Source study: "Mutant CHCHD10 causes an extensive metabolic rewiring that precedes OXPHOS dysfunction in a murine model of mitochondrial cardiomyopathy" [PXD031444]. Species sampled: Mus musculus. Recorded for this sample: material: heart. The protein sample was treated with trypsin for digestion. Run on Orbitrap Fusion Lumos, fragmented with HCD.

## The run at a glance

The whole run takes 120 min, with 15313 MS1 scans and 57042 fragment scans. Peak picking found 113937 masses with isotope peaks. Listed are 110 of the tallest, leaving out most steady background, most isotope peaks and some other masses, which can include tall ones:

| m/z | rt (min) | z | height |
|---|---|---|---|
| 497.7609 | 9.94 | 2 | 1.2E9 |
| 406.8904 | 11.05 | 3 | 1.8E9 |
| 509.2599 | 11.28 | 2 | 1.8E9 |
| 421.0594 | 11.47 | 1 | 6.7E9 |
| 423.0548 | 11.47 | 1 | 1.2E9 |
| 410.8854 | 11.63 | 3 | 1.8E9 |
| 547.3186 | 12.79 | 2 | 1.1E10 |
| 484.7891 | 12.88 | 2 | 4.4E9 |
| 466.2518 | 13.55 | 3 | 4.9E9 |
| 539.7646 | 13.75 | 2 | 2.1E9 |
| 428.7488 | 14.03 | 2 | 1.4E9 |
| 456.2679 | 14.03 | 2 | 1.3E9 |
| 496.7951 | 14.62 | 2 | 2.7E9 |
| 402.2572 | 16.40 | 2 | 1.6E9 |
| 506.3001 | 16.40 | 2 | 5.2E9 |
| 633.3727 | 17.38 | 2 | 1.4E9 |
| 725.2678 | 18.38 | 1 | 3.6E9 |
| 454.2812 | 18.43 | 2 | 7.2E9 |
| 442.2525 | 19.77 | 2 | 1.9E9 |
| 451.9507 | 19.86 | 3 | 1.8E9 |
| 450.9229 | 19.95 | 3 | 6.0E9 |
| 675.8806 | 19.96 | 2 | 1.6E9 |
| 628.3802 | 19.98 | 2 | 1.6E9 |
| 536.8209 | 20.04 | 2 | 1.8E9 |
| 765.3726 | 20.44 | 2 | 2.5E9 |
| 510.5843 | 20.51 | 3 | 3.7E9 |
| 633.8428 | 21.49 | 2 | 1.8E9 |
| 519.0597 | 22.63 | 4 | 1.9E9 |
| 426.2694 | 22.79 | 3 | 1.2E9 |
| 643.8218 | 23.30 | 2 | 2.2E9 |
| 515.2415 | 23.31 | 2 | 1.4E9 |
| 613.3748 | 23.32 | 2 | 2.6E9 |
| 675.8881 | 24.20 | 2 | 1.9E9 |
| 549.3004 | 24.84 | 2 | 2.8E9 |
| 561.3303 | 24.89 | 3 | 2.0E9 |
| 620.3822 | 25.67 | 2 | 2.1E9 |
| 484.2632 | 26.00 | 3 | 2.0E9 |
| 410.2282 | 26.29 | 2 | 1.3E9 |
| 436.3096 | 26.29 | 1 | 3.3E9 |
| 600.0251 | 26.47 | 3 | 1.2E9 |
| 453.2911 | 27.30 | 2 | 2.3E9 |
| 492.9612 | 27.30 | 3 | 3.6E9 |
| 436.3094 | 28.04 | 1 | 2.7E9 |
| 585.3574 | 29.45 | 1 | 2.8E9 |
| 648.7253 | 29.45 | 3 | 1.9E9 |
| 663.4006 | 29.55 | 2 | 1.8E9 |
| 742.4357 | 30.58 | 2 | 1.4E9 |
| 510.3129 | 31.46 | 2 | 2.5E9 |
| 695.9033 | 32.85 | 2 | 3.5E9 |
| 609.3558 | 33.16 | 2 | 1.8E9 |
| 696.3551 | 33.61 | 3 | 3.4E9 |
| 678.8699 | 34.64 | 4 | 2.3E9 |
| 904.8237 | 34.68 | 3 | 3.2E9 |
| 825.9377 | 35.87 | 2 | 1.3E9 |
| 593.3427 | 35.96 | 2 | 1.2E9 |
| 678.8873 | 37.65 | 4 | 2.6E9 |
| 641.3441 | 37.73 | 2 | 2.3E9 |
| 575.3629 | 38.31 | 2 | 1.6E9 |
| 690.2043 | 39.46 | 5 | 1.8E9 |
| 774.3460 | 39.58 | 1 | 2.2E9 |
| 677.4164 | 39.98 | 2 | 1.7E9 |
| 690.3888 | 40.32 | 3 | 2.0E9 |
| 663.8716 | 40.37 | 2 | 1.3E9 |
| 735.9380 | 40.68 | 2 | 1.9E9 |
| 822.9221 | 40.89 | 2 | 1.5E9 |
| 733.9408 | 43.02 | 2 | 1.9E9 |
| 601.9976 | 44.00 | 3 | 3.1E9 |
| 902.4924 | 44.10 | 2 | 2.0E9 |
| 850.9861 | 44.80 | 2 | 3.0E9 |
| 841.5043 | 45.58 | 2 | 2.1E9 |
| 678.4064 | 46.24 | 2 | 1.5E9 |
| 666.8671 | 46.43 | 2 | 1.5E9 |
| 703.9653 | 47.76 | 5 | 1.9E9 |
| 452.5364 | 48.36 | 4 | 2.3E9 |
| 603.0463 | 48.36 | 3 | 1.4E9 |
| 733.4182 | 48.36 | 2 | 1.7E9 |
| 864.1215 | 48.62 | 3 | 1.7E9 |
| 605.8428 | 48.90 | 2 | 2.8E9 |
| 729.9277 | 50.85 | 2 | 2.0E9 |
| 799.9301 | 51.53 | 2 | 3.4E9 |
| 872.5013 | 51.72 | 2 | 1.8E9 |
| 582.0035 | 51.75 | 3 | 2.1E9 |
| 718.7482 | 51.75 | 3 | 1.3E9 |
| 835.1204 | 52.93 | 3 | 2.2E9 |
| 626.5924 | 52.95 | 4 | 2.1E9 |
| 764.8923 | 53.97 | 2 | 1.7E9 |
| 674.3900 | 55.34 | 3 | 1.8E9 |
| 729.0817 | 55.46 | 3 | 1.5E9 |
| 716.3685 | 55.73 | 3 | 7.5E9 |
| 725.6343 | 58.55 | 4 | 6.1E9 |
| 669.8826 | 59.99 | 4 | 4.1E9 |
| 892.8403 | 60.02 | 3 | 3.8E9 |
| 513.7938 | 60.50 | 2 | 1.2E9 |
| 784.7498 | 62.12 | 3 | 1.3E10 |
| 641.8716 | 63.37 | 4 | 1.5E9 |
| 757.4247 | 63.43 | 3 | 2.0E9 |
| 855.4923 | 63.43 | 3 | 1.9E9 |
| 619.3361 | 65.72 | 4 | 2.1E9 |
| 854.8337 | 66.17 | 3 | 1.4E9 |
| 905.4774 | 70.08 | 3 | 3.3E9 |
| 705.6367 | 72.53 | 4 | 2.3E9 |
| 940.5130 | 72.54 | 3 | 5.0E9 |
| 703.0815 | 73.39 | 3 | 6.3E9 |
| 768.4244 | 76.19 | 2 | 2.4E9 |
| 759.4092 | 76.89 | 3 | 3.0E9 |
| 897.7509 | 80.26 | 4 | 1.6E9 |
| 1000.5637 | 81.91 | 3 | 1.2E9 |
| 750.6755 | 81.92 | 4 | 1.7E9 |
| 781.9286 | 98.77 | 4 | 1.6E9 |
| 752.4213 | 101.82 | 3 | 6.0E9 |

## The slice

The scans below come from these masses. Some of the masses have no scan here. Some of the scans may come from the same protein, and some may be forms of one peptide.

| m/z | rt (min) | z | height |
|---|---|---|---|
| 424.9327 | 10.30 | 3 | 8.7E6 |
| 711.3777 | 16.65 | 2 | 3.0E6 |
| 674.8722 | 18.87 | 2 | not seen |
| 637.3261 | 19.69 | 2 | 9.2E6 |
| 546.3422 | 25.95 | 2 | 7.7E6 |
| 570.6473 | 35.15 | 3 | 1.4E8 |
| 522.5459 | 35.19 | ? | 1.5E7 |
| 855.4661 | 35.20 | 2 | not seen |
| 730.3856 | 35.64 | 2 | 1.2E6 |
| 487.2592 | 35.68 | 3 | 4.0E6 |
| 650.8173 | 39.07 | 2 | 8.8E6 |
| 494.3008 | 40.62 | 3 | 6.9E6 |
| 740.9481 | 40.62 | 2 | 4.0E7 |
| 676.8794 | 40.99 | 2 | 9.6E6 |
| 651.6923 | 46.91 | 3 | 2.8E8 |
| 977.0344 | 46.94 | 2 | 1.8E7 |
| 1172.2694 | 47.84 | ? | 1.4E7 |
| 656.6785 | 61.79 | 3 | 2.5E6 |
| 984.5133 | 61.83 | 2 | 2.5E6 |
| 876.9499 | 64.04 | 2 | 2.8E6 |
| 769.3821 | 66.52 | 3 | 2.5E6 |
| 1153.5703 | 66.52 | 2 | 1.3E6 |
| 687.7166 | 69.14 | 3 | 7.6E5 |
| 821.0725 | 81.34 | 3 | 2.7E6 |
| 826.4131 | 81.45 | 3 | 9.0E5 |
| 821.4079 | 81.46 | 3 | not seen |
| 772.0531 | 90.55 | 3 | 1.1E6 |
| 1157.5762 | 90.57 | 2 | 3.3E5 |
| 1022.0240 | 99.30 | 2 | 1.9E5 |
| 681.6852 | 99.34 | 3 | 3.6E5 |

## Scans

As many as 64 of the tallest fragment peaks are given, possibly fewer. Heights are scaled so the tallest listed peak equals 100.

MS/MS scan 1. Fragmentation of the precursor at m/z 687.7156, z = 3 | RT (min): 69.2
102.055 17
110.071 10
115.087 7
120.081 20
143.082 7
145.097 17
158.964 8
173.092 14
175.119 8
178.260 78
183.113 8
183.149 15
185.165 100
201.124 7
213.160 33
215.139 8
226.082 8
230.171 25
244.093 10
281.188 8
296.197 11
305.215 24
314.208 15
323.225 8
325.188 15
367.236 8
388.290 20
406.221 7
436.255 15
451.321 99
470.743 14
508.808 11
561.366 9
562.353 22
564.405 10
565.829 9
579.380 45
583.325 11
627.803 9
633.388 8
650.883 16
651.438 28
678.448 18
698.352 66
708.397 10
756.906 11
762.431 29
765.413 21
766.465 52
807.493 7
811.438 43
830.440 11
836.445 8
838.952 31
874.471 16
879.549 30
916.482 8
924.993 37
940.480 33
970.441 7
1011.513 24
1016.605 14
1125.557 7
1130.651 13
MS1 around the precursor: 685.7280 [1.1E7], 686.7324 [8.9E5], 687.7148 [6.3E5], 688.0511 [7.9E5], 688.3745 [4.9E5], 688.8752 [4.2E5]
ID: unknown

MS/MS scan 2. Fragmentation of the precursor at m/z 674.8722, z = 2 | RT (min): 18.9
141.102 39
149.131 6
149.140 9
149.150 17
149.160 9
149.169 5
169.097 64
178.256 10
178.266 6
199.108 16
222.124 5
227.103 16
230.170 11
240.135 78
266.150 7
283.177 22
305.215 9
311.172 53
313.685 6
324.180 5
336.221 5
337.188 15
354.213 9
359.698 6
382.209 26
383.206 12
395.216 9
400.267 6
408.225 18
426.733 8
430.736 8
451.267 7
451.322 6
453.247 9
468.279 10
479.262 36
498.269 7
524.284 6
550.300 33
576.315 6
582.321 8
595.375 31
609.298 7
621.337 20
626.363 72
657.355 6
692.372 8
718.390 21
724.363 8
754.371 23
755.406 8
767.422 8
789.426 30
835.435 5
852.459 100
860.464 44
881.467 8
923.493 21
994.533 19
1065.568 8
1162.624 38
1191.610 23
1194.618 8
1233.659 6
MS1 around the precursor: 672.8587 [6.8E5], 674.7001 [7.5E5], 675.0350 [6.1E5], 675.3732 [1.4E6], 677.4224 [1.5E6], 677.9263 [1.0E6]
ID: (tmtpro)-YNGN(deam)GSK(tmtpro), long shot
Protein: Superkiller complex protein 8 (Skic8, Q9ERF3), if the peptide is right
Peak identities: 305.215 tag ion, 451.322 y1, 468.279 b1, 582.321 b2, 595.375 y3, 621.337 b3-H2O, 754.371 b4, 767.422 y5, 881.467 y6

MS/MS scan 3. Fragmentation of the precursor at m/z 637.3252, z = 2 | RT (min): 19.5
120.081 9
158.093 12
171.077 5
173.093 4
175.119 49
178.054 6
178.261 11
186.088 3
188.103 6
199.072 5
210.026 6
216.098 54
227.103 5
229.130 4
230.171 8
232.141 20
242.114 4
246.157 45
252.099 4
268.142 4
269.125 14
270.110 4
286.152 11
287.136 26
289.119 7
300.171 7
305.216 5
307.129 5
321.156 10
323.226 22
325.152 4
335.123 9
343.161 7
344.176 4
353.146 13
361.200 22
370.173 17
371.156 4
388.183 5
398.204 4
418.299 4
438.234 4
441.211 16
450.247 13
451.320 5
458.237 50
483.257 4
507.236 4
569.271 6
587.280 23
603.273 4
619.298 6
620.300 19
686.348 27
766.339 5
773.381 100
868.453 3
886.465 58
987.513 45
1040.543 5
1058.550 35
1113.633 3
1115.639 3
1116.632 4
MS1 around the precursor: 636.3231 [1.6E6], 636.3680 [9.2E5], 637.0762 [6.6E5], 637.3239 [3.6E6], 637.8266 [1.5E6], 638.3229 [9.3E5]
ID: TNATLSVEPEGR, near certain
Protein: Acyl-coenzyme A thioesterase 2, mitochondrial (Acot2, Q9QYR9)
Peak identities: 158.093 y1-NH3, 173.093 internal AT, 175.119 y1, 186.088 internal NA, 188.103 a2, 199.072 b2-NH3, 216.098 b2, 227.103 internal EP, 232.141 y2, 269.125 b3-H2O, 270.110 b3-NH3, 287.136 b3, 370.173 b4-H2O, 371.156 b4-NH3, 388.183 b4, 441.211 y4-NH3, 458.237 y4, 483.257 b5-H2O, 569.271 y5-H2O, 587.280 y5, 686.348 y6, 773.381 y7, 868.453 y8-H2O, 886.465 y8, 987.513 y9, 1040.543 y10-H2O, 1058.550 y10

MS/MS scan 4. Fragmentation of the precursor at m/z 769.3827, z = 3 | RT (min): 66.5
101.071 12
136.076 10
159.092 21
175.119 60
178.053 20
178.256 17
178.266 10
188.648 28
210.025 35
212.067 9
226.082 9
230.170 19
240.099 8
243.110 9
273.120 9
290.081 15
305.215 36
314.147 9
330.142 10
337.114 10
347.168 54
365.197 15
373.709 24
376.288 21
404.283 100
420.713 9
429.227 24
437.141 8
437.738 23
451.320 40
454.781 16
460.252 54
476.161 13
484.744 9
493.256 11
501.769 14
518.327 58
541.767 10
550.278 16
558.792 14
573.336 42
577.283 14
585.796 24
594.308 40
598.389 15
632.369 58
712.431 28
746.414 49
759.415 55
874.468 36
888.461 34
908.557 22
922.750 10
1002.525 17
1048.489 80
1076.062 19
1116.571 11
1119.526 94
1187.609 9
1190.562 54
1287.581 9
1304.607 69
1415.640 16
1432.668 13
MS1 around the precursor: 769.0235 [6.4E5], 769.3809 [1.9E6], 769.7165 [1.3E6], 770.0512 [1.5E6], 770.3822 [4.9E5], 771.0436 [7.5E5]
ID: (tmtpro)-VNNNQQNAAC(cam)EWLLGDR, near certain
Protein: Ubiquitin-associated domain-containing protein 1 (Ubac1, Q8VDI7)
Peak identities: 101.071 imm Q, 159.092 imm W, 175.119 y1, 243.110 internal NQ, 273.120 y2-NH3, 290.081 internal C(cam)E, 305.215 tag ion, 314.147 internal QNA, 330.142 y3-NH3, 347.168 y3, 376.288 a1, 404.283 b1, 460.252 y4, 476.161 internal C(cam)EW, 518.327 b2, 573.336 y5, 632.369 b3, 746.414 b4, 759.415 y6, 874.468 b5, 888.461 y7, 1002.525 b6, 1048.489 y8, 1116.571 b7, 1119.526 y9, 1187.609 b8, 1190.562 y10, 1287.581 y11-NH3, 1304.607 y11, 1415.640 y12-NH3, 1432.668 y12

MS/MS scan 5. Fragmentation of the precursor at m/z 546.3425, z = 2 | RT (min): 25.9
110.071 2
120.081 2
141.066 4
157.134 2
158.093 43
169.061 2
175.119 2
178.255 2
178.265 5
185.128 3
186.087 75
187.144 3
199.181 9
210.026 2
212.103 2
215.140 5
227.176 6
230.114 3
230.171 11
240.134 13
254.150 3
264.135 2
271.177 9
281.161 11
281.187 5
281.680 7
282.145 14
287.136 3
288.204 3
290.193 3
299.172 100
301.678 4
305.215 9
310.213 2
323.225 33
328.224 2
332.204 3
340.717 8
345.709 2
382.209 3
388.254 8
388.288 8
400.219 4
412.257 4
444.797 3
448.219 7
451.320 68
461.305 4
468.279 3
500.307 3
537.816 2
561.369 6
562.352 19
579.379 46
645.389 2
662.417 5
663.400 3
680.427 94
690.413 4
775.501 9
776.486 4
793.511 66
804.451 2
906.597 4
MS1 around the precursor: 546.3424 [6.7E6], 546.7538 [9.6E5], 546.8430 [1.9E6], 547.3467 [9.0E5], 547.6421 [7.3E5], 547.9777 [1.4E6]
ID: NAILTQK(tmtpro), near certain
Protein: Dimethylaniline monooxygenase [N-oxide-forming] 2 (Fmo2, Q8K2I3)
Peak identities: 157.134 internal AI-CO, 158.093 a2, 169.061 b2-NH3, 185.128 internal AI, 186.087 b2, 187.144 internal LT-CO, 199.181 internal IL-CO, 212.103 internal TQ-H2O, 215.140 internal LT, 227.176 internal IL, 230.114 internal TQ, 271.177 a3, 281.161 b3-H2O, 282.145 b3-NH3, 299.172 b3, 305.215 tag ion, 310.213 internal ILT-H2O, 328.224 internal ILT, 388.254 y4-H2O 2+, 412.257 b4, 444.797 y5-H2O 2+, 451.320 y1, 561.369 y2-H2O, 562.352 y2-NH3, 579.379 y2, 662.417 y3-H2O, 663.400 y3-NH3, 680.427 y3, 775.501 y4-H2O, 776.486 y4-NH3, 793.511 y4, 906.597 y5

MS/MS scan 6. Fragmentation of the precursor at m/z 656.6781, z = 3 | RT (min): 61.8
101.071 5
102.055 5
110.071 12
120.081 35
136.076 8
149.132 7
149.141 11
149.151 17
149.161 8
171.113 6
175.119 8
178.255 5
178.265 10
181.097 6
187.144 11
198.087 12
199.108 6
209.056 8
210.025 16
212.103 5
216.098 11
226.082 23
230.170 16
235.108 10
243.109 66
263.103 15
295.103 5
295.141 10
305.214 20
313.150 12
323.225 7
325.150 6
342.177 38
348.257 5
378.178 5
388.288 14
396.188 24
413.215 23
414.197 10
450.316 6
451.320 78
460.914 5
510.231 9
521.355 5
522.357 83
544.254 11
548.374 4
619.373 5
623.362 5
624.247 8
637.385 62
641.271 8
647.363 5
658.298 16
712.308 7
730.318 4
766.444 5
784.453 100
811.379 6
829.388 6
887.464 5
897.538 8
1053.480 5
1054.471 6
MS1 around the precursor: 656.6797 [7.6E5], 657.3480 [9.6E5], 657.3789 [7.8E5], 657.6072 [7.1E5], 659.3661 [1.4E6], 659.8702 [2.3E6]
ID: NQVAMNPTNTIFDAK(tmtpro), near certain
Protein: Heat shock-related 70 kDa protein 2 (Hspa2, P17156)
Peak identities: 101.071 imm Q, 120.081 imm F, 171.113 internal VA, 181.097 internal PT-H2O, 198.087 internal TN-H2O, 199.108 internal PT, 212.103 internal NP, 216.098 internal TN, 226.082 b2-NH3, 235.108 internal FD-CO, 243.109 b2, 263.103 internal FD, 295.141 internal NPT-H2O, 305.214 tag ion, 313.150 internal NPT, 325.150 b3-NH3, 342.177 b3, 396.188 b4-NH3, 413.215 b4, 414.197 internal PTNT, 451.320 y1, 522.357 y2, 544.254 b5, 619.373 y3-H2O, 637.385 y3, 641.271 b6-NH3, 658.298 b6, 766.444 y4-H2O, 784.453 y4, 897.538 y5, 1053.480 b10-H2O, 1054.471 b10-NH3

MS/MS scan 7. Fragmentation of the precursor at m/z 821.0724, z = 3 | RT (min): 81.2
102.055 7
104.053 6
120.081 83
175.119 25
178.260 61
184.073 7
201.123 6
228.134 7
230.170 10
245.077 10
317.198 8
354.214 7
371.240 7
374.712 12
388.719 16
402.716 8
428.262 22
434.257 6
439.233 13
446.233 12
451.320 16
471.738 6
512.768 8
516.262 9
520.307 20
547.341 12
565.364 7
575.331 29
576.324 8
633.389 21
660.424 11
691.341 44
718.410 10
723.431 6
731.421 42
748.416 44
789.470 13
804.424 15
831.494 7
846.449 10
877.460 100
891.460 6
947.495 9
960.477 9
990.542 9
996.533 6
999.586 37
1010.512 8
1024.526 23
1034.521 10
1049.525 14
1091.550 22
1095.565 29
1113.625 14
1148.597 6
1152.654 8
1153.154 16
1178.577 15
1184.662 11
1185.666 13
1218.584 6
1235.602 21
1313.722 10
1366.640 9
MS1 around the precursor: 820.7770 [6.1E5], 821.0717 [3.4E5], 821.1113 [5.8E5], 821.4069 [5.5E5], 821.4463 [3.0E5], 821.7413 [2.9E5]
ID: (tmtpro)-TNLDEFAMGSGSTDGVFGPVR, near certain
Protein: Glutamyl-tRNA(Gln) amidotransferase subunit A, mitochondrial (Qrsl1, Q9CZN8)
Peak identities: 102.055 imm E, 104.053 imm M, 120.081 imm F, 175.119 y1, 228.134 internal NL, 245.077 internal DE, 354.214 y3-NH3, 371.240 y3, 428.262 y4, 520.307 b2, 575.331 y5, 633.389 b3, 731.421 y7, 748.416 b4, 846.449 y8, 877.460 b5, 947.495 y9, 996.533 a6, 1024.526 b6, 1034.521 y10, 1091.550 y11, 1095.565 b7, 1178.577 y12, 1218.584 y13-NH3, 1235.602 y13, 1366.640 y14
Probably mixed in: (tmtpro)-ELLESNFTLVGDDGTNK(tmtpro) (3+, m/z 820.78): 451.320 y1, 547.341 b2, 565.364 y2, 660.424 b3, 723.431 y4, 789.470 b4, 990.542 b6, 1010.512 y7

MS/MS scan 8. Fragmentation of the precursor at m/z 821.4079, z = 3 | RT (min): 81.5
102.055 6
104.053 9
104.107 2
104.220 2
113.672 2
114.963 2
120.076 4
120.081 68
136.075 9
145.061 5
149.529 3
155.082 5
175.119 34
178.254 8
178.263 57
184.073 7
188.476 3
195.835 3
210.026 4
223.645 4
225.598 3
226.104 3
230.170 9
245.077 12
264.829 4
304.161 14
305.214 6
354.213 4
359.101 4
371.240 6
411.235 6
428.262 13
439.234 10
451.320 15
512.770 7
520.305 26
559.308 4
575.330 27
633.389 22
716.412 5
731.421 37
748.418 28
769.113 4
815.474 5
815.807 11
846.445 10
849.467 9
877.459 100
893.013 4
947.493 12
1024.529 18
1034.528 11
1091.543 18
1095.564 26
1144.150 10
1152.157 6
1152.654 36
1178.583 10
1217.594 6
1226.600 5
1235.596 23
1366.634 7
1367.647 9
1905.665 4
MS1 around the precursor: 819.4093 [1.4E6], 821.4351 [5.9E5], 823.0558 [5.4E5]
ID: (tmtpro)-TNLDEFAMGSGSTDGVFGPVR selected as M+1, near certain
Protein: Glutamyl-tRNA(Gln) amidotransferase subunit A, mitochondrial (Qrsl1, Q9CZN8)
Peak identities: 102.055 imm E, 104.053 imm M, 120.081 imm F, 145.061 internal GS, 155.082 internal GP, 175.119 y1, 245.077 internal DE, 305.214 tag ion, 354.213 y3-NH3, 371.240 y3, 411.235 y4-NH3, 428.262 y4, 520.305 b2, 575.330 y5, 633.389 b3, 731.421 y7, 748.418 b4, 846.445 y8, 849.467 a5, 877.459 b5, 947.493 y9, 1024.529 b6, 1034.528 y10, 1091.543 y11, 1095.564 b7, 1178.583 y12, 1217.594 y13-H2O, 1226.600 b8, 1235.596 y13, 1366.634 y14, 1367.647 y14 13C

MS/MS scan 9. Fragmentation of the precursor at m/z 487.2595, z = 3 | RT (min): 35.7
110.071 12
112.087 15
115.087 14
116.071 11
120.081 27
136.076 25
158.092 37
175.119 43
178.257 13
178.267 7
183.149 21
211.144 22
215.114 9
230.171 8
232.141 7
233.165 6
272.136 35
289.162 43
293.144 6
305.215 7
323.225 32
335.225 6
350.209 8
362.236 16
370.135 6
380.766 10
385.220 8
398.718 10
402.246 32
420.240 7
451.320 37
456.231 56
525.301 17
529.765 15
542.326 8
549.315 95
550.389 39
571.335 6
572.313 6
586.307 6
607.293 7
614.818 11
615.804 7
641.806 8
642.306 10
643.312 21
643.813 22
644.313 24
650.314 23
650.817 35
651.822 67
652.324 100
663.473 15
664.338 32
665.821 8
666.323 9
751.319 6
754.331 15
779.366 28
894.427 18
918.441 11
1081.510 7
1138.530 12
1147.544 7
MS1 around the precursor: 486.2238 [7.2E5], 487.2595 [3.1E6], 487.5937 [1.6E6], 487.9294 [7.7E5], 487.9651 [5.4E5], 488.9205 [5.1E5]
ID: (tmtpro)-GYRDDFLGGR, near certain
Protein: Eukaryotic translation initiation factor 4H (Eif4h, Q9WUK2)
Peak identities: 112.087 imm R-NH3, 120.081 imm F, 136.076 imm Y, 158.092 y1-NH3, 175.119 y1, 215.114 y2-NH3, 232.141 y2, 272.136 y3-NH3, 289.162 y3, 305.215 tag ion, 362.236 b1, 385.220 y4-NH3, 398.718 b4 2+, 402.246 y4, 456.231 b5 2+, 525.301 b2, 529.765 b6 2+, 549.315 y5, 586.307 b7 2+, 614.818 b8 2+, 664.338 y6, 779.366 y7, 894.427 b5-NH3, 918.441 y8-NH3, 1081.510 y9-NH3

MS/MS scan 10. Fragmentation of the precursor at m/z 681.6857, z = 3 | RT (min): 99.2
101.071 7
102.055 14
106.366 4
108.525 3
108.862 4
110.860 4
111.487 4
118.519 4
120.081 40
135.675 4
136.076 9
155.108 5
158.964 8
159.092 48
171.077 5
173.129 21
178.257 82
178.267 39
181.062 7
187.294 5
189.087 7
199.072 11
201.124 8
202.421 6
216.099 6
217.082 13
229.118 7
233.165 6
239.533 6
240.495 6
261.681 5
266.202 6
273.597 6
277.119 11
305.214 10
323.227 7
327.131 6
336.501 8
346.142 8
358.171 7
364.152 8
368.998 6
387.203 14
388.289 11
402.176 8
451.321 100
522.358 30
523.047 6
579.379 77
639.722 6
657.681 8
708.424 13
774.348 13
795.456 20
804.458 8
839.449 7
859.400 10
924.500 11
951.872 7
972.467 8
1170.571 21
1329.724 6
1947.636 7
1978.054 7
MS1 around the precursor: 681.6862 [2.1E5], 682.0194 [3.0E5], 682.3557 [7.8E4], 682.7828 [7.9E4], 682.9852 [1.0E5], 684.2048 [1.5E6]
ID: SLWSQAADLFESEGAK(tmtpro), near certain
Protein: Glutamyl-tRNA(Gln) amidotransferase subunit A, mitochondrial (Qrsl1, Q9CZN8)
Peak identities: 101.071 imm Q, 102.055 imm E, 120.081 imm F, 159.092 imm W, 173.129 a2, 189.087 internal ES-CO, 199.072 internal ES-H2O, 201.124 b2, 216.099 internal SQ, 217.082 internal ES, 229.118 internal DL, 261.681 y2 2+, 277.119 internal FE, 305.214 tag ion, 346.142 internal FES-H2O, 358.171 internal SQAA, 364.152 internal FES, 387.203 b3, 402.176 internal WSQ, 451.321 y1, 522.358 y2, 579.379 y3, 708.424 y4, 795.456 y5, 859.400 b8, 924.500 y6, 972.467 b9

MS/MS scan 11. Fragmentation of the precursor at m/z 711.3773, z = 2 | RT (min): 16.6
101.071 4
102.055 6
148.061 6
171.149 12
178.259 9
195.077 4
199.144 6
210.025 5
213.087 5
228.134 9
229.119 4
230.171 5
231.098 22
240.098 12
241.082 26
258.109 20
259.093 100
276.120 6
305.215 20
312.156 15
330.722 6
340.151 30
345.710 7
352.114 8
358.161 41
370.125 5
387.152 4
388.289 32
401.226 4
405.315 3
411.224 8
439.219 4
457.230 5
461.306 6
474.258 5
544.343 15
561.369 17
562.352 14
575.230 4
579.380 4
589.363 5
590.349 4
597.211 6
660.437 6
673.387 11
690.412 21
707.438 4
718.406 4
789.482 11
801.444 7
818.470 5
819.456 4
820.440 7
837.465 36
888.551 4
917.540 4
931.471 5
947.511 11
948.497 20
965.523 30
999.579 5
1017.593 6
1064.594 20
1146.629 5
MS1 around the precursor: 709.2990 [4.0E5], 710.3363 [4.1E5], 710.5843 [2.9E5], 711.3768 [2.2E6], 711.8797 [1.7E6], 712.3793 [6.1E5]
ID: EEVVQK(tmtpro)EQE, near certain
Protein: Eukaryotic translation initiation factor 4H (Eif4h, Q9WUK2)
Peak identities: 101.071 imm Q, 102.055 a1, 148.061 y1, 171.149 internal VV-CO, 199.144 internal VV, 228.134 internal VQ, 229.119 internal EV, 231.098 a2, 241.082 b2-H2O, 258.109 y2-H2O, 259.093 b2, 276.120 y2, 305.215 tag ion, 340.151 b3-H2O, 358.161 b3, 387.152 y3-H2O, 439.219 b4-H2O, 457.230 b4, 474.258 y5-H2O 2+, 544.343 internal K(tmtpro)E-H2O, 561.369 internal QK(tmtpro), 562.352 internal K(tmtpro)E, 660.437 internal VQK(tmtpro), 690.412 internal QK(tmtpro)E, 789.482 internal VQK(tmtpro)E, 818.470 internal QK(tmtpro)EQ, 819.456 y4-H2O, 820.440 y4-NH3, 837.465 y4, 947.511 y5-H2O, 948.497 y5-NH3, 965.523 y5, 999.579 b6-H2O, 1017.593 b6, 1064.594 y6, 1146.629 b7

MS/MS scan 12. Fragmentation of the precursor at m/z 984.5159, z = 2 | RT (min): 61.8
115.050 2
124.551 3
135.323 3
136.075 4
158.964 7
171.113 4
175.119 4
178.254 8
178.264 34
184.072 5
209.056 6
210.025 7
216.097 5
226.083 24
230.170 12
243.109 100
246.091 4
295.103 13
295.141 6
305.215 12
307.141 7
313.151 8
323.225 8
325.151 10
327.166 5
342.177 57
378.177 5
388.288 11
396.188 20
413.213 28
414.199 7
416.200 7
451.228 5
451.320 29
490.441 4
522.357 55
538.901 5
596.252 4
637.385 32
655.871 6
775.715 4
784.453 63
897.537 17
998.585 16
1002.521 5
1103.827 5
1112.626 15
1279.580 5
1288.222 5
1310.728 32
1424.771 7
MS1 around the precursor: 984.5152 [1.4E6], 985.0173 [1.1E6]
Same neutral mass as scan 6, in a different charge state and at about the same time. Recurring here: scan 6's b2, b3, b4, y1, y2, y3, y4 and y5.
ID: NQVAMNPTNTIFDAK(tmtpro), near certain
Protein: Heat shock-related 70 kDa protein 2 (Hspa2, P17156)
Peak identities: 171.113 internal VA, 216.097 internal TN, 226.083 b2-NH3, 243.109 b2, 246.091 internal MN, 295.141 internal NPT-H2O, 305.215 tag ion, 313.151 internal NPT, 325.151 b3-NH3, 342.177 b3, 396.188 b4-NH3, 413.213 b4, 414.199 internal PTNT, 416.200 internal VAMN, 451.320 y1, 522.357 y2, 637.385 y3, 655.871 y9 2+, 784.453 y4, 897.537 y5, 998.585 y6, 1112.626 y7, 1310.728 y9, 1424.771 y10

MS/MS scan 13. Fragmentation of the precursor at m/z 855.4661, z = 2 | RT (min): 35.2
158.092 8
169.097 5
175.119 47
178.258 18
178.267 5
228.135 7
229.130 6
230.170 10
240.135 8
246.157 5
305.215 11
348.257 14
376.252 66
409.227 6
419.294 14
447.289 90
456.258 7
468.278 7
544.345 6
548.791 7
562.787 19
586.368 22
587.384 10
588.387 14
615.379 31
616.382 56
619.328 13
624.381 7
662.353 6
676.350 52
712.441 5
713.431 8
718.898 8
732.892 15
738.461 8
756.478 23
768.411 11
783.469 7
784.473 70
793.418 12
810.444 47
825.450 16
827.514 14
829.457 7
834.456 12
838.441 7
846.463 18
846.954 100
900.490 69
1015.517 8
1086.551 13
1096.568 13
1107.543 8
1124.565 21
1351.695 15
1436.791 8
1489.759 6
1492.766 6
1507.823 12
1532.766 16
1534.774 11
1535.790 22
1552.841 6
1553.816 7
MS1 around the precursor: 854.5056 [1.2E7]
ID: (tmtpro)-YRADAGGELNLAR, near certain
Protein: Acyl-coenzyme A thioesterase 2, mitochondrial (Acot2, Q9QYR9)
Peak identities: 158.092 y1-NH3, 175.119 y1, 228.135 internal LN, 229.130 y2-NH3, 246.157 y2, 305.215 tag ion, 456.258 y4-NH3, 468.278 b1, 562.787 b8 2+, 586.368 y5, 619.328 b9 2+, 624.381 b2, 676.350 b10 2+, 732.892 b11 2+, 768.411 b12 2+, 793.418 b4-NH3, 810.444 b4, 829.457 y8, 846.463 precursor-H2O 2+, 846.954 precursor-NH3 2+, 900.490 y9, 1015.517 y10, 1086.551 y11, 1096.568 a8, 1107.543 b8-NH3, 1124.565 b8, 1351.695 b10

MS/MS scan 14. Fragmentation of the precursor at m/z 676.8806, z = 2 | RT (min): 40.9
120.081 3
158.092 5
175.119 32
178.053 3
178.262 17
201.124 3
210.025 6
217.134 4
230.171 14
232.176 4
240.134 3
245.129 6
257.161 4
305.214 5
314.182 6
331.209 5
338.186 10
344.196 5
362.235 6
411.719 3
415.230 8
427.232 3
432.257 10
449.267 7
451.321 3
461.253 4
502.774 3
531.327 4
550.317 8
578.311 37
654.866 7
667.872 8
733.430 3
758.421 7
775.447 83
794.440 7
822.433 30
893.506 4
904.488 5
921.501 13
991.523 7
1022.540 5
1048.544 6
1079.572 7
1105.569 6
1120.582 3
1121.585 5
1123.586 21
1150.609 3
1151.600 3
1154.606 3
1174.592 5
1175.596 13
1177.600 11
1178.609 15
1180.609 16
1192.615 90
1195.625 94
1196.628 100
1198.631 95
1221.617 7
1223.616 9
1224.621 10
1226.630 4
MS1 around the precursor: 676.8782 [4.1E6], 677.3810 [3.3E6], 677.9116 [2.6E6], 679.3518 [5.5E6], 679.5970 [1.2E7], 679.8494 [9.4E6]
ID: (tmtpro)-GSEPFVTGVR, near certain
Protein: SEC24 homolog C, COPII coat complex component (Sec24c, G3X972)
Peak identities: 120.081 imm F, 158.092 y1-NH3, 175.119 y1, 257.161 y2-NH3, 305.214 tag ion, 314.182 y3-NH3, 331.209 y3, 344.196 internal PFV, 362.235 b1, 415.230 y4-NH3, 432.257 y4, 449.267 b2, 531.327 y5, 550.317 a3, 578.311 b3, 667.872 precursor-H2O 2+, 758.421 y7-NH3, 775.447 y7, 794.440 a5, 822.433 b5, 893.506 a6, 904.488 y8, 921.501 b6, 991.523 y9, 1022.540 b7, 1079.572 b8

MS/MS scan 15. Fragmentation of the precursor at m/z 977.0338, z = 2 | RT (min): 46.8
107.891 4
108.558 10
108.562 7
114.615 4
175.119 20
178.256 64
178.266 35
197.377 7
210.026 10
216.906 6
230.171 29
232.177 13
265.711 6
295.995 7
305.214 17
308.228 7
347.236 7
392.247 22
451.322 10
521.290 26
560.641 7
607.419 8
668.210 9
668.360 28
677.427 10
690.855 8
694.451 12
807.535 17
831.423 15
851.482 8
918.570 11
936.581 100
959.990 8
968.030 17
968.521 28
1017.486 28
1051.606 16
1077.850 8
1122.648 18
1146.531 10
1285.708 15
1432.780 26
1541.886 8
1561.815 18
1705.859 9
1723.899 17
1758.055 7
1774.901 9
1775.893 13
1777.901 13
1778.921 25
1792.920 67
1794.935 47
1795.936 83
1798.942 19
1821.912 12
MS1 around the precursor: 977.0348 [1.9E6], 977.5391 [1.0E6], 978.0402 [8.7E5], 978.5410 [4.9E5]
ID: (tmtpro)-SEFYADEISK(tmtpro)R, near certain
Protein: Acyl-coenzyme A thioesterase 2, mitochondrial (Acot2, Q9QYR9) (or a close relative)
Peak identities: 175.119 y1, 305.214 tag ion, 392.247 b1, 521.290 b2, 607.419 y2, 668.360 b3, 677.427 y3-NH3, 694.451 y3, 807.535 y4, 831.423 b4, 918.570 y5-H2O, 936.581 y5, 968.030 precursor-H2O 2+, 968.521 precursor-NH3 2+, 1017.486 b6, 1051.606 y6, 1122.648 y7, 1146.531 b7, 1285.708 y8, 1432.780 y9, 1561.815 y10

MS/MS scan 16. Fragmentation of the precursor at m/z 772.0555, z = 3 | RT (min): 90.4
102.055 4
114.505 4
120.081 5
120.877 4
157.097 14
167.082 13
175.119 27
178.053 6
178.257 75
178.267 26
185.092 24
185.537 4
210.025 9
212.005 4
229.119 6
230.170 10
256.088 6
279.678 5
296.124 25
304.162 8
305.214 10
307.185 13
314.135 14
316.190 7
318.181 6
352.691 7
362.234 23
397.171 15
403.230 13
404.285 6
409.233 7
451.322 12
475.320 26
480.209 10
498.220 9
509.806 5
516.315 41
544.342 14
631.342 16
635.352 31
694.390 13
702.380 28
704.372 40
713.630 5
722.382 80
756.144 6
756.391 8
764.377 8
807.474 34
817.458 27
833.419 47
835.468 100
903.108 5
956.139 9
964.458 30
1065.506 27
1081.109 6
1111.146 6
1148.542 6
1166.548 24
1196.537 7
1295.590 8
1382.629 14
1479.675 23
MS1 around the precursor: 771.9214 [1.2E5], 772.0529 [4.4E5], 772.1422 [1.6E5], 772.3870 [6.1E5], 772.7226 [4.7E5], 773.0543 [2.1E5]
ID: (tmtpro)-GLC(cam)SLPSETTMMADIVER, near certain
Protein: Dimethylaniline monooxygenase [N-oxide-forming] 2 (Fmo2, Q8K2I3)
Peak identities: 102.055 imm E, 157.097 internal PS-CO, 167.082 internal PS-H2O, 175.119 y1, 185.092 internal PS, 229.119 internal DI, 296.124 internal PSE-H2O, 304.162 y2, 305.214 tag ion, 314.135 internal PSE, 362.234 b1, 403.230 y3, 475.320 b2, 516.315 y4, 631.342 y5, 635.352 b3, 694.390 a4, 702.380 y6, 704.372 b4-H2O, 722.382 b4, 807.474 a5, 817.458 b5-H2O, 833.419 y7, 835.468 b5, 964.458 y8, 1065.506 y9, 1148.542 y10-H2O, 1166.548 y10, 1295.590 y11, 1382.629 y12, 1479.675 y13

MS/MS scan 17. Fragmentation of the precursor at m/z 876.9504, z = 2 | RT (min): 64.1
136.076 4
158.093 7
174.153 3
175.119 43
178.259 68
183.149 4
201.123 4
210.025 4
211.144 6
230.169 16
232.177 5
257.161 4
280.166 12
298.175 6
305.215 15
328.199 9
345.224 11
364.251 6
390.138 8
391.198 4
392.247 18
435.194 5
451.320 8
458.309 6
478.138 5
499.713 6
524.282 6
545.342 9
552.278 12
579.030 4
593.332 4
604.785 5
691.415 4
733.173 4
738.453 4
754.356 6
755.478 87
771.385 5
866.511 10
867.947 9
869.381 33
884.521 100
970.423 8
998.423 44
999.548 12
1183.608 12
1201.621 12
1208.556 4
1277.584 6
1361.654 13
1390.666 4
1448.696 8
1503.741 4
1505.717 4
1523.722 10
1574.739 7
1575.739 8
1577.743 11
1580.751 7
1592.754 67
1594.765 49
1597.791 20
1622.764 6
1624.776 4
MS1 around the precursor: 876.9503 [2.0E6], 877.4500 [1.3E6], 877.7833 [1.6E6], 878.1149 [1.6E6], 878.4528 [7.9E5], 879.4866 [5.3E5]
ID: (tmtpro)-SC(cam)W(ox)DEPLSIAVR, very likely
Protein: Acyl-coenzyme A thioesterase 2, mitochondrial (Acot2, Q9QYR9) (or a close relative)
Peak identities: 158.093 y1-NH3, 175.119 y1, 183.149 internal PL-CO, 201.123 internal LS, 211.144 internal PL, 257.161 y2-NH3, 280.166 internal PLS-H2O, 298.175 internal PLS, 305.215 tag ion, 328.199 y3-NH3, 345.224 y3, 364.251 a1, 392.247 b1, 458.309 y4, 478.138 internal C(cam)W(ox)D, 524.282 a2, 545.342 y5, 552.278 b2, 738.453 y7-NH3, 754.356 b3, 755.478 y7, 866.511 y8-H2O, 867.947 precursor-H2O 2+, 869.381 b4, 884.521 y8, 970.423 a5, 998.423 b5, 999.548 y9, 1183.608 y10-H2O, 1201.621 y10, 1208.556 b7, 1277.584 b8-H2O, 1361.654 y11, 1390.666 b9-H2O

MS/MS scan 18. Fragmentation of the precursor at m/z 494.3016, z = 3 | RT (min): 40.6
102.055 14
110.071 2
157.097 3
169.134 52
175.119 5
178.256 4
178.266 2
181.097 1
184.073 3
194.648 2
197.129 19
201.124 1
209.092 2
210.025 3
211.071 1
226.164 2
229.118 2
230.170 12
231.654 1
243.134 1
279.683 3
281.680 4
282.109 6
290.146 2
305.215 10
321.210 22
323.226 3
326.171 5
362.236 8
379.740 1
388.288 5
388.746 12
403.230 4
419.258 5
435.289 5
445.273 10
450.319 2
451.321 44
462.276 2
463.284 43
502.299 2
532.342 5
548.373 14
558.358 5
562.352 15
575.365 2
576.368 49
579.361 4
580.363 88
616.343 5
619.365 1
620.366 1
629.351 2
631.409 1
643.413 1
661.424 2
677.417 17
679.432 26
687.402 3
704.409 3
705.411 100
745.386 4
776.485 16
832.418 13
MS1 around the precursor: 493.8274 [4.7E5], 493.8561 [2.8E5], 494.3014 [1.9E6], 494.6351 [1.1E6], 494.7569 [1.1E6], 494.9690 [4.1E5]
ID: (tmtpro)-GTLEPVEK(tmtpro), near certain
Protein: Heat shock-related 70 kDa protein 2 (Hspa2, P17156) (or a close relative)
Peak identities: 102.055 imm E, 169.134 internal PV-CO, 197.129 internal PV, 201.124 internal VE-CO, 226.164 y1 2+, 229.118 internal VE, 243.134 internal LE, 281.680 y2-H2O 2+, 305.215 tag ion, 326.171 internal EPV, 362.236 b1, 379.740 y4-H2O 2+, 388.746 y4 2+, 435.289 a2, 445.273 b2-H2O, 451.321 y1, 463.284 b2, 548.373 a3, 558.358 b3-H2O, 562.352 y2-H2O, 576.368 b3, 580.363 y2, 661.424 y3-H2O, 677.417 a4, 679.432 y3, 687.402 b4-H2O, 705.411 b4, 776.485 y4

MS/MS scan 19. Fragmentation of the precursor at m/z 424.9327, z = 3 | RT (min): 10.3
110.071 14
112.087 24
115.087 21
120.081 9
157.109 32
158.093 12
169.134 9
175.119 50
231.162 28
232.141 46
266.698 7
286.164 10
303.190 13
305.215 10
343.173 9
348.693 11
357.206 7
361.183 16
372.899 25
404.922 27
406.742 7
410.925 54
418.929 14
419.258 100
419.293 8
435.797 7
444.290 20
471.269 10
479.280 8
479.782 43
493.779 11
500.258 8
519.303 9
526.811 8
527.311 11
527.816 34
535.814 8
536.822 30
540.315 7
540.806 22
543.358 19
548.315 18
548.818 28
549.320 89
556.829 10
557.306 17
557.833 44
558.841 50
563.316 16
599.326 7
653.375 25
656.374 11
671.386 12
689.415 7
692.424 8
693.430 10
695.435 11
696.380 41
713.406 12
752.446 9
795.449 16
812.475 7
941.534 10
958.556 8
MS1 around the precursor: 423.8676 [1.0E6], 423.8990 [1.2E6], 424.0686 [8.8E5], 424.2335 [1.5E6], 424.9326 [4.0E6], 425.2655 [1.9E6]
ID: (tmtpro)-RVPVREGR, near certain
Protein: Acyl-coenzyme A thioesterase 2, mitochondrial (Acot2, Q9QYR9) (or a close relative)
Peak identities: 112.087 imm R-NH3, 157.109 y1-H2O, 158.093 y1-NH3, 175.119 y1, 231.162 b1 2+, 232.141 y2, 305.215 tag ion, 343.173 y3-H2O, 348.693 y6-NH3 2+, 357.206 y6 2+, 361.183 y3, 406.742 y7 2+, 418.929 precursor-H2O 3+, 419.258 precursor-NH3 3+, 500.258 y4-NH3, 543.358 b2-NH3, 599.326 y5-NH3, 696.380 y6-NH3, 713.406 y6, 795.449 y7-NH3, 812.475 y7

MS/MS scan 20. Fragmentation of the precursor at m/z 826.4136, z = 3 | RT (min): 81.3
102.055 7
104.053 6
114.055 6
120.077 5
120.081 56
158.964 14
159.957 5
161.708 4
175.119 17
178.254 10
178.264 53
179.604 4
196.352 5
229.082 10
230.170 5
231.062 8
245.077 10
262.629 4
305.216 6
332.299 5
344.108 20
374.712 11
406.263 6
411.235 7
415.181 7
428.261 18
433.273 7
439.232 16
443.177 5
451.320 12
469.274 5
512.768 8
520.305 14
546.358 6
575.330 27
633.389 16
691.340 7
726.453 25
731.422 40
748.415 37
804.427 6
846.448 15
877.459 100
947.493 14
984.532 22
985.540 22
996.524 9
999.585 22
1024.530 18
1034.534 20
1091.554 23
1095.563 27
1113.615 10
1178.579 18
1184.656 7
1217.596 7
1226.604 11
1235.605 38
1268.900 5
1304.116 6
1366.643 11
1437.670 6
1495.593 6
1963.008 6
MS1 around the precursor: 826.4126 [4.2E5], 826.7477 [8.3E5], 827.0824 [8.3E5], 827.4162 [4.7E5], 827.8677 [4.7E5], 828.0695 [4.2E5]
Relative to scan 7, the neutral mass is about 16.02 Da heavier. Shared peaks include that scan's y5, y7, y8, y9, y10, y11, y12 and y13.
ID: (tmtpro)-TNLDEFAM(ox)GSGSTDGVFGPVR, very likely
Protein: Glutamyl-tRNA(Gln) amidotransferase subunit A, mitochondrial (Qrsl1, Q9CZN8)
Peak identities: 102.055 imm E, 104.053 imm M, 120.081 imm F, 175.119 y1, 245.077 internal DE, 305.216 tag ion, 406.263 b1, 411.235 y4-NH3, 428.261 y4, 520.305 b2, 575.330 y5, 633.389 b3, 731.422 y7, 748.415 b4, 846.448 y8, 877.459 b5, 947.493 y9, 1024.530 b6, 1034.534 y10, 1091.554 y11, 1095.563 b7, 1178.579 y12, 1217.596 y13-H2O, 1235.605 y13

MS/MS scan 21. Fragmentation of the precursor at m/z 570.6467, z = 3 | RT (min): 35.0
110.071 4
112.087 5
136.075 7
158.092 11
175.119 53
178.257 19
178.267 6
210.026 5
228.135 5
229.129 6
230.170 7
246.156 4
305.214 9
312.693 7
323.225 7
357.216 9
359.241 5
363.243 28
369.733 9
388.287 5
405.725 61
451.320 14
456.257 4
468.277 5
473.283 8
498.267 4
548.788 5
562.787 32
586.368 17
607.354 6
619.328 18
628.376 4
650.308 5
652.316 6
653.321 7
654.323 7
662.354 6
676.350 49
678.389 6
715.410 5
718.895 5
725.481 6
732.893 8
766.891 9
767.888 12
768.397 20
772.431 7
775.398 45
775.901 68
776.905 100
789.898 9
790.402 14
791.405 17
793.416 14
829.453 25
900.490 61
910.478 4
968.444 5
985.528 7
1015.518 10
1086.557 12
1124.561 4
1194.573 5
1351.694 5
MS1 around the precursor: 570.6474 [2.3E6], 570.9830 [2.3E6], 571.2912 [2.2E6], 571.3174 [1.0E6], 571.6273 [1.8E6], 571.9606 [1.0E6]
Same neutral mass as scan 13, in a different charge state and at about the same time. The peaks in common include that scan's b11 2+, y1, y2, y5, y8, y9, y10 and y11.
ID: (tmtpro)-YRADAGGELNLAR, near certain
Protein: Acyl-coenzyme A thioesterase 2, mitochondrial (Acot2, Q9QYR9)
Peak identities: 112.087 imm R-NH3, 136.075 imm Y, 158.092 y1-NH3, 175.119 y1, 228.135 internal LN, 229.129 y2-NH3, 246.156 y2, 305.214 tag ion, 312.693 b2 2+, 359.241 y3, 405.725 b4 2+, 456.257 y4-NH3, 468.277 b1, 473.283 y4, 498.267 b7 2+, 562.787 b8 2+, 586.368 y5, 607.354 b2-NH3, 619.328 b9 2+, 676.350 b10 2+, 678.389 b3-NH3, 715.410 y6, 732.893 b11 2+, 772.431 y7, 793.416 b4-NH3, 829.453 y8, 900.490 y9, 1015.518 y10, 1086.557 y11, 1124.561 b8, 1351.694 b10

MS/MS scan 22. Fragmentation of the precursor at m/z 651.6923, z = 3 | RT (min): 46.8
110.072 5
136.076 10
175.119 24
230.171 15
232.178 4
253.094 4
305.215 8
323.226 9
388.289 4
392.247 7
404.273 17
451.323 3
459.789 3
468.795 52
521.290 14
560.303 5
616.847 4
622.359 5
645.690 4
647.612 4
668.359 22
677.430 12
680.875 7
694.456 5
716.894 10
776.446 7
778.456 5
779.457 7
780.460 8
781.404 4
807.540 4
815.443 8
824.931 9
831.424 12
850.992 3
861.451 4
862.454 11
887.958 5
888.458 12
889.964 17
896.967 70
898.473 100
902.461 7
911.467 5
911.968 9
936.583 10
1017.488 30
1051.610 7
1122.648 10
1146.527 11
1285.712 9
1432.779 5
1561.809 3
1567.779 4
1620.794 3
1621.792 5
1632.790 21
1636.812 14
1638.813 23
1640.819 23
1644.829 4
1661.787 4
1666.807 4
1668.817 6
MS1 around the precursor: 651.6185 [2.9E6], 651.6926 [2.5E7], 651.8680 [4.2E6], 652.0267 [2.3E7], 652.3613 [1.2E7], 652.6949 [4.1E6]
Same neutral mass as scan 15, at another charge and at about the same time. Recurring here: that scan's y1, y3, y4, y5, y6, y7, y8 and y9.
ID: (tmtpro)-SEFYADEISK(tmtpro)R, near certain
Protein: Acyl-coenzyme A thioesterase 2, mitochondrial (Acot2, Q9QYR9) (or a close relative)
Peak identities: 136.076 imm Y, 175.119 y1, 305.215 tag ion, 392.247 b1, 404.273 y4 2+, 459.789 y5-H2O 2+, 468.795 y5 2+, 521.290 b2, 645.690 precursor-H2O 3+, 668.359 b3, 677.430 y3-NH3, 694.456 y3, 716.894 y9 2+, 807.540 y4, 831.424 b4, 902.461 b5, 936.583 y5, 1017.488 b6, 1051.610 y6, 1122.648 y7, 1146.527 b7, 1285.712 y8, 1432.779 y9

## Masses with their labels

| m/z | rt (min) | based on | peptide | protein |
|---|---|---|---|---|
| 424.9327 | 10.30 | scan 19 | (tmtpro)-RVPVREGR | Acot2 (or a close relative) |
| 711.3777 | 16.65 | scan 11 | EEVVQK(tmtpro)EQE | Eif4h |
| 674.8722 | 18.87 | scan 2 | (tmtpro)-YNGN(deam)GSK(tmtpro) (only a guess) | Skic8, if the peptide is right |
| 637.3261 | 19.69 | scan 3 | TNATLSVEPEGR | Acot2 |
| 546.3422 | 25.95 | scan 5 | NAILTQK(tmtpro) | Fmo2 |
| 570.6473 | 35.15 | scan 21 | (tmtpro)-YRADAGGELNLAR | Acot2 |
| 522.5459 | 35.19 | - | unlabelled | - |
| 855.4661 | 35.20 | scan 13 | (tmtpro)-YRADAGGELNLAR | Acot2 |
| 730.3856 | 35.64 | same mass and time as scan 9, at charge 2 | (tmtpro)-GYRDDFLGGR | Eif4h |
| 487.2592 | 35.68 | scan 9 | (tmtpro)-GYRDDFLGGR | Eif4h |
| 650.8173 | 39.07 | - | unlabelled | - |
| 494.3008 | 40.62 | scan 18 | (tmtpro)-GTLEPVEK(tmtpro) | Hspa2 (or a close relative) |
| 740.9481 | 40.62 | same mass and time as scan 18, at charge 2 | (tmtpro)-GTLEPVEK(tmtpro) | Hspa2 (or a close relative) |
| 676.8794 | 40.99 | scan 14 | (tmtpro)-GSEPFVTGVR | Sec24c |
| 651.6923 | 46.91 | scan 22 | (tmtpro)-SEFYADEISK(tmtpro)R | Acot2 (or a close relative) |
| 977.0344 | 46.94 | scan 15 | (tmtpro)-SEFYADEISK(tmtpro)R | Acot2 (or a close relative) |
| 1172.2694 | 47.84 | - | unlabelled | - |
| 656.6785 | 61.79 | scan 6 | NQVAMNPTNTIFDAK(tmtpro) | Hspa2 |
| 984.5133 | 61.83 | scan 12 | NQVAMNPTNTIFDAK(tmtpro) | Hspa2 |
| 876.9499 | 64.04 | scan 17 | (tmtpro)-SC(cam)W(ox)DEPLSIAVR | Acot2 (or a close relative) |
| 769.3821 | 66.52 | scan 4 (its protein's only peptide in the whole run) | (tmtpro)-VNNNQQNAAC(cam)EWLLGDR | Ubac1 (rests on one peptide) |
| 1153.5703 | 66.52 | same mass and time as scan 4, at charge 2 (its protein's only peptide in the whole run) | (tmtpro)-VNNNQQNAAC(cam)EWLLGDR | Ubac1 (rests on one peptide) |
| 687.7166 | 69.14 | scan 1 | unlabelled | - |
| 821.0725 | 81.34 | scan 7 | (tmtpro)-TNLDEFAMGSGSTDGVFGPVR | Qrsl1 |
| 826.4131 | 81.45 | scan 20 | (tmtpro)-TNLDEFAM(ox)GSGSTDGVFGPVR | Qrsl1 |
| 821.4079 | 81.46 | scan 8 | (tmtpro)-TNLDEFAMGSGSTDGVFGPVR selected as M+1 | Qrsl1 |
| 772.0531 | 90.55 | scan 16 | (tmtpro)-GLC(cam)SLPSETTMMADIVER | Fmo2 |
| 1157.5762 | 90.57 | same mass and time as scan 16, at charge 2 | (tmtpro)-GLC(cam)SLPSETTMMADIVER | Fmo2 |
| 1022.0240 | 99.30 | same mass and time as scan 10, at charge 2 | SLWSQAADLFESEGAK(tmtpro) | Qrsl1 |
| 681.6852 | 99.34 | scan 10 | SLWSQAADLFESEGAK(tmtpro) | Qrsl1 |

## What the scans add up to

- Scans 3, 13, 15, 17, 19, 21 and 22: 5 peptides of Acyl-coenzyme A thioesterase 2, mitochondrial (Acot2, Q9QYR9). These scans cover residues 42-65, 93-105, 177-184 and 370-380 of its 453 residues. 3 of the peptides could also come from a close relative.
- Scans 5 and 16: 2 peptides of Dimethylaniline monooxygenase [N-oxide-forming] 2 (Fmo2, Q8K2I3). These scans cover residues 395-412 and 486-492 of its 535 residues.
- Scans 6, 12 and 18: 2 peptides of Heat shock-related 70 kDa protein 2 (Hspa2, P17156). These scans cover residues 58-72 and 315-322 of its 633 residues. 1 of the peptides could also come from a close relative.
- Scans 7, 8, 10 and 20: 2 peptides of Glutamyl-tRNA(Gln) amidotransferase subunit A, mitochondrial (Qrsl1, Q9CZN8). These scans cover residues 119-139 and 292-307 of its 525 residues.
- Scans 9 and 11: 2 peptides of Eukaryotic translation initiation factor 4H (Eif4h, Q9WUK2). These scans cover residues 157-166 and 240-248 of its 248 residues.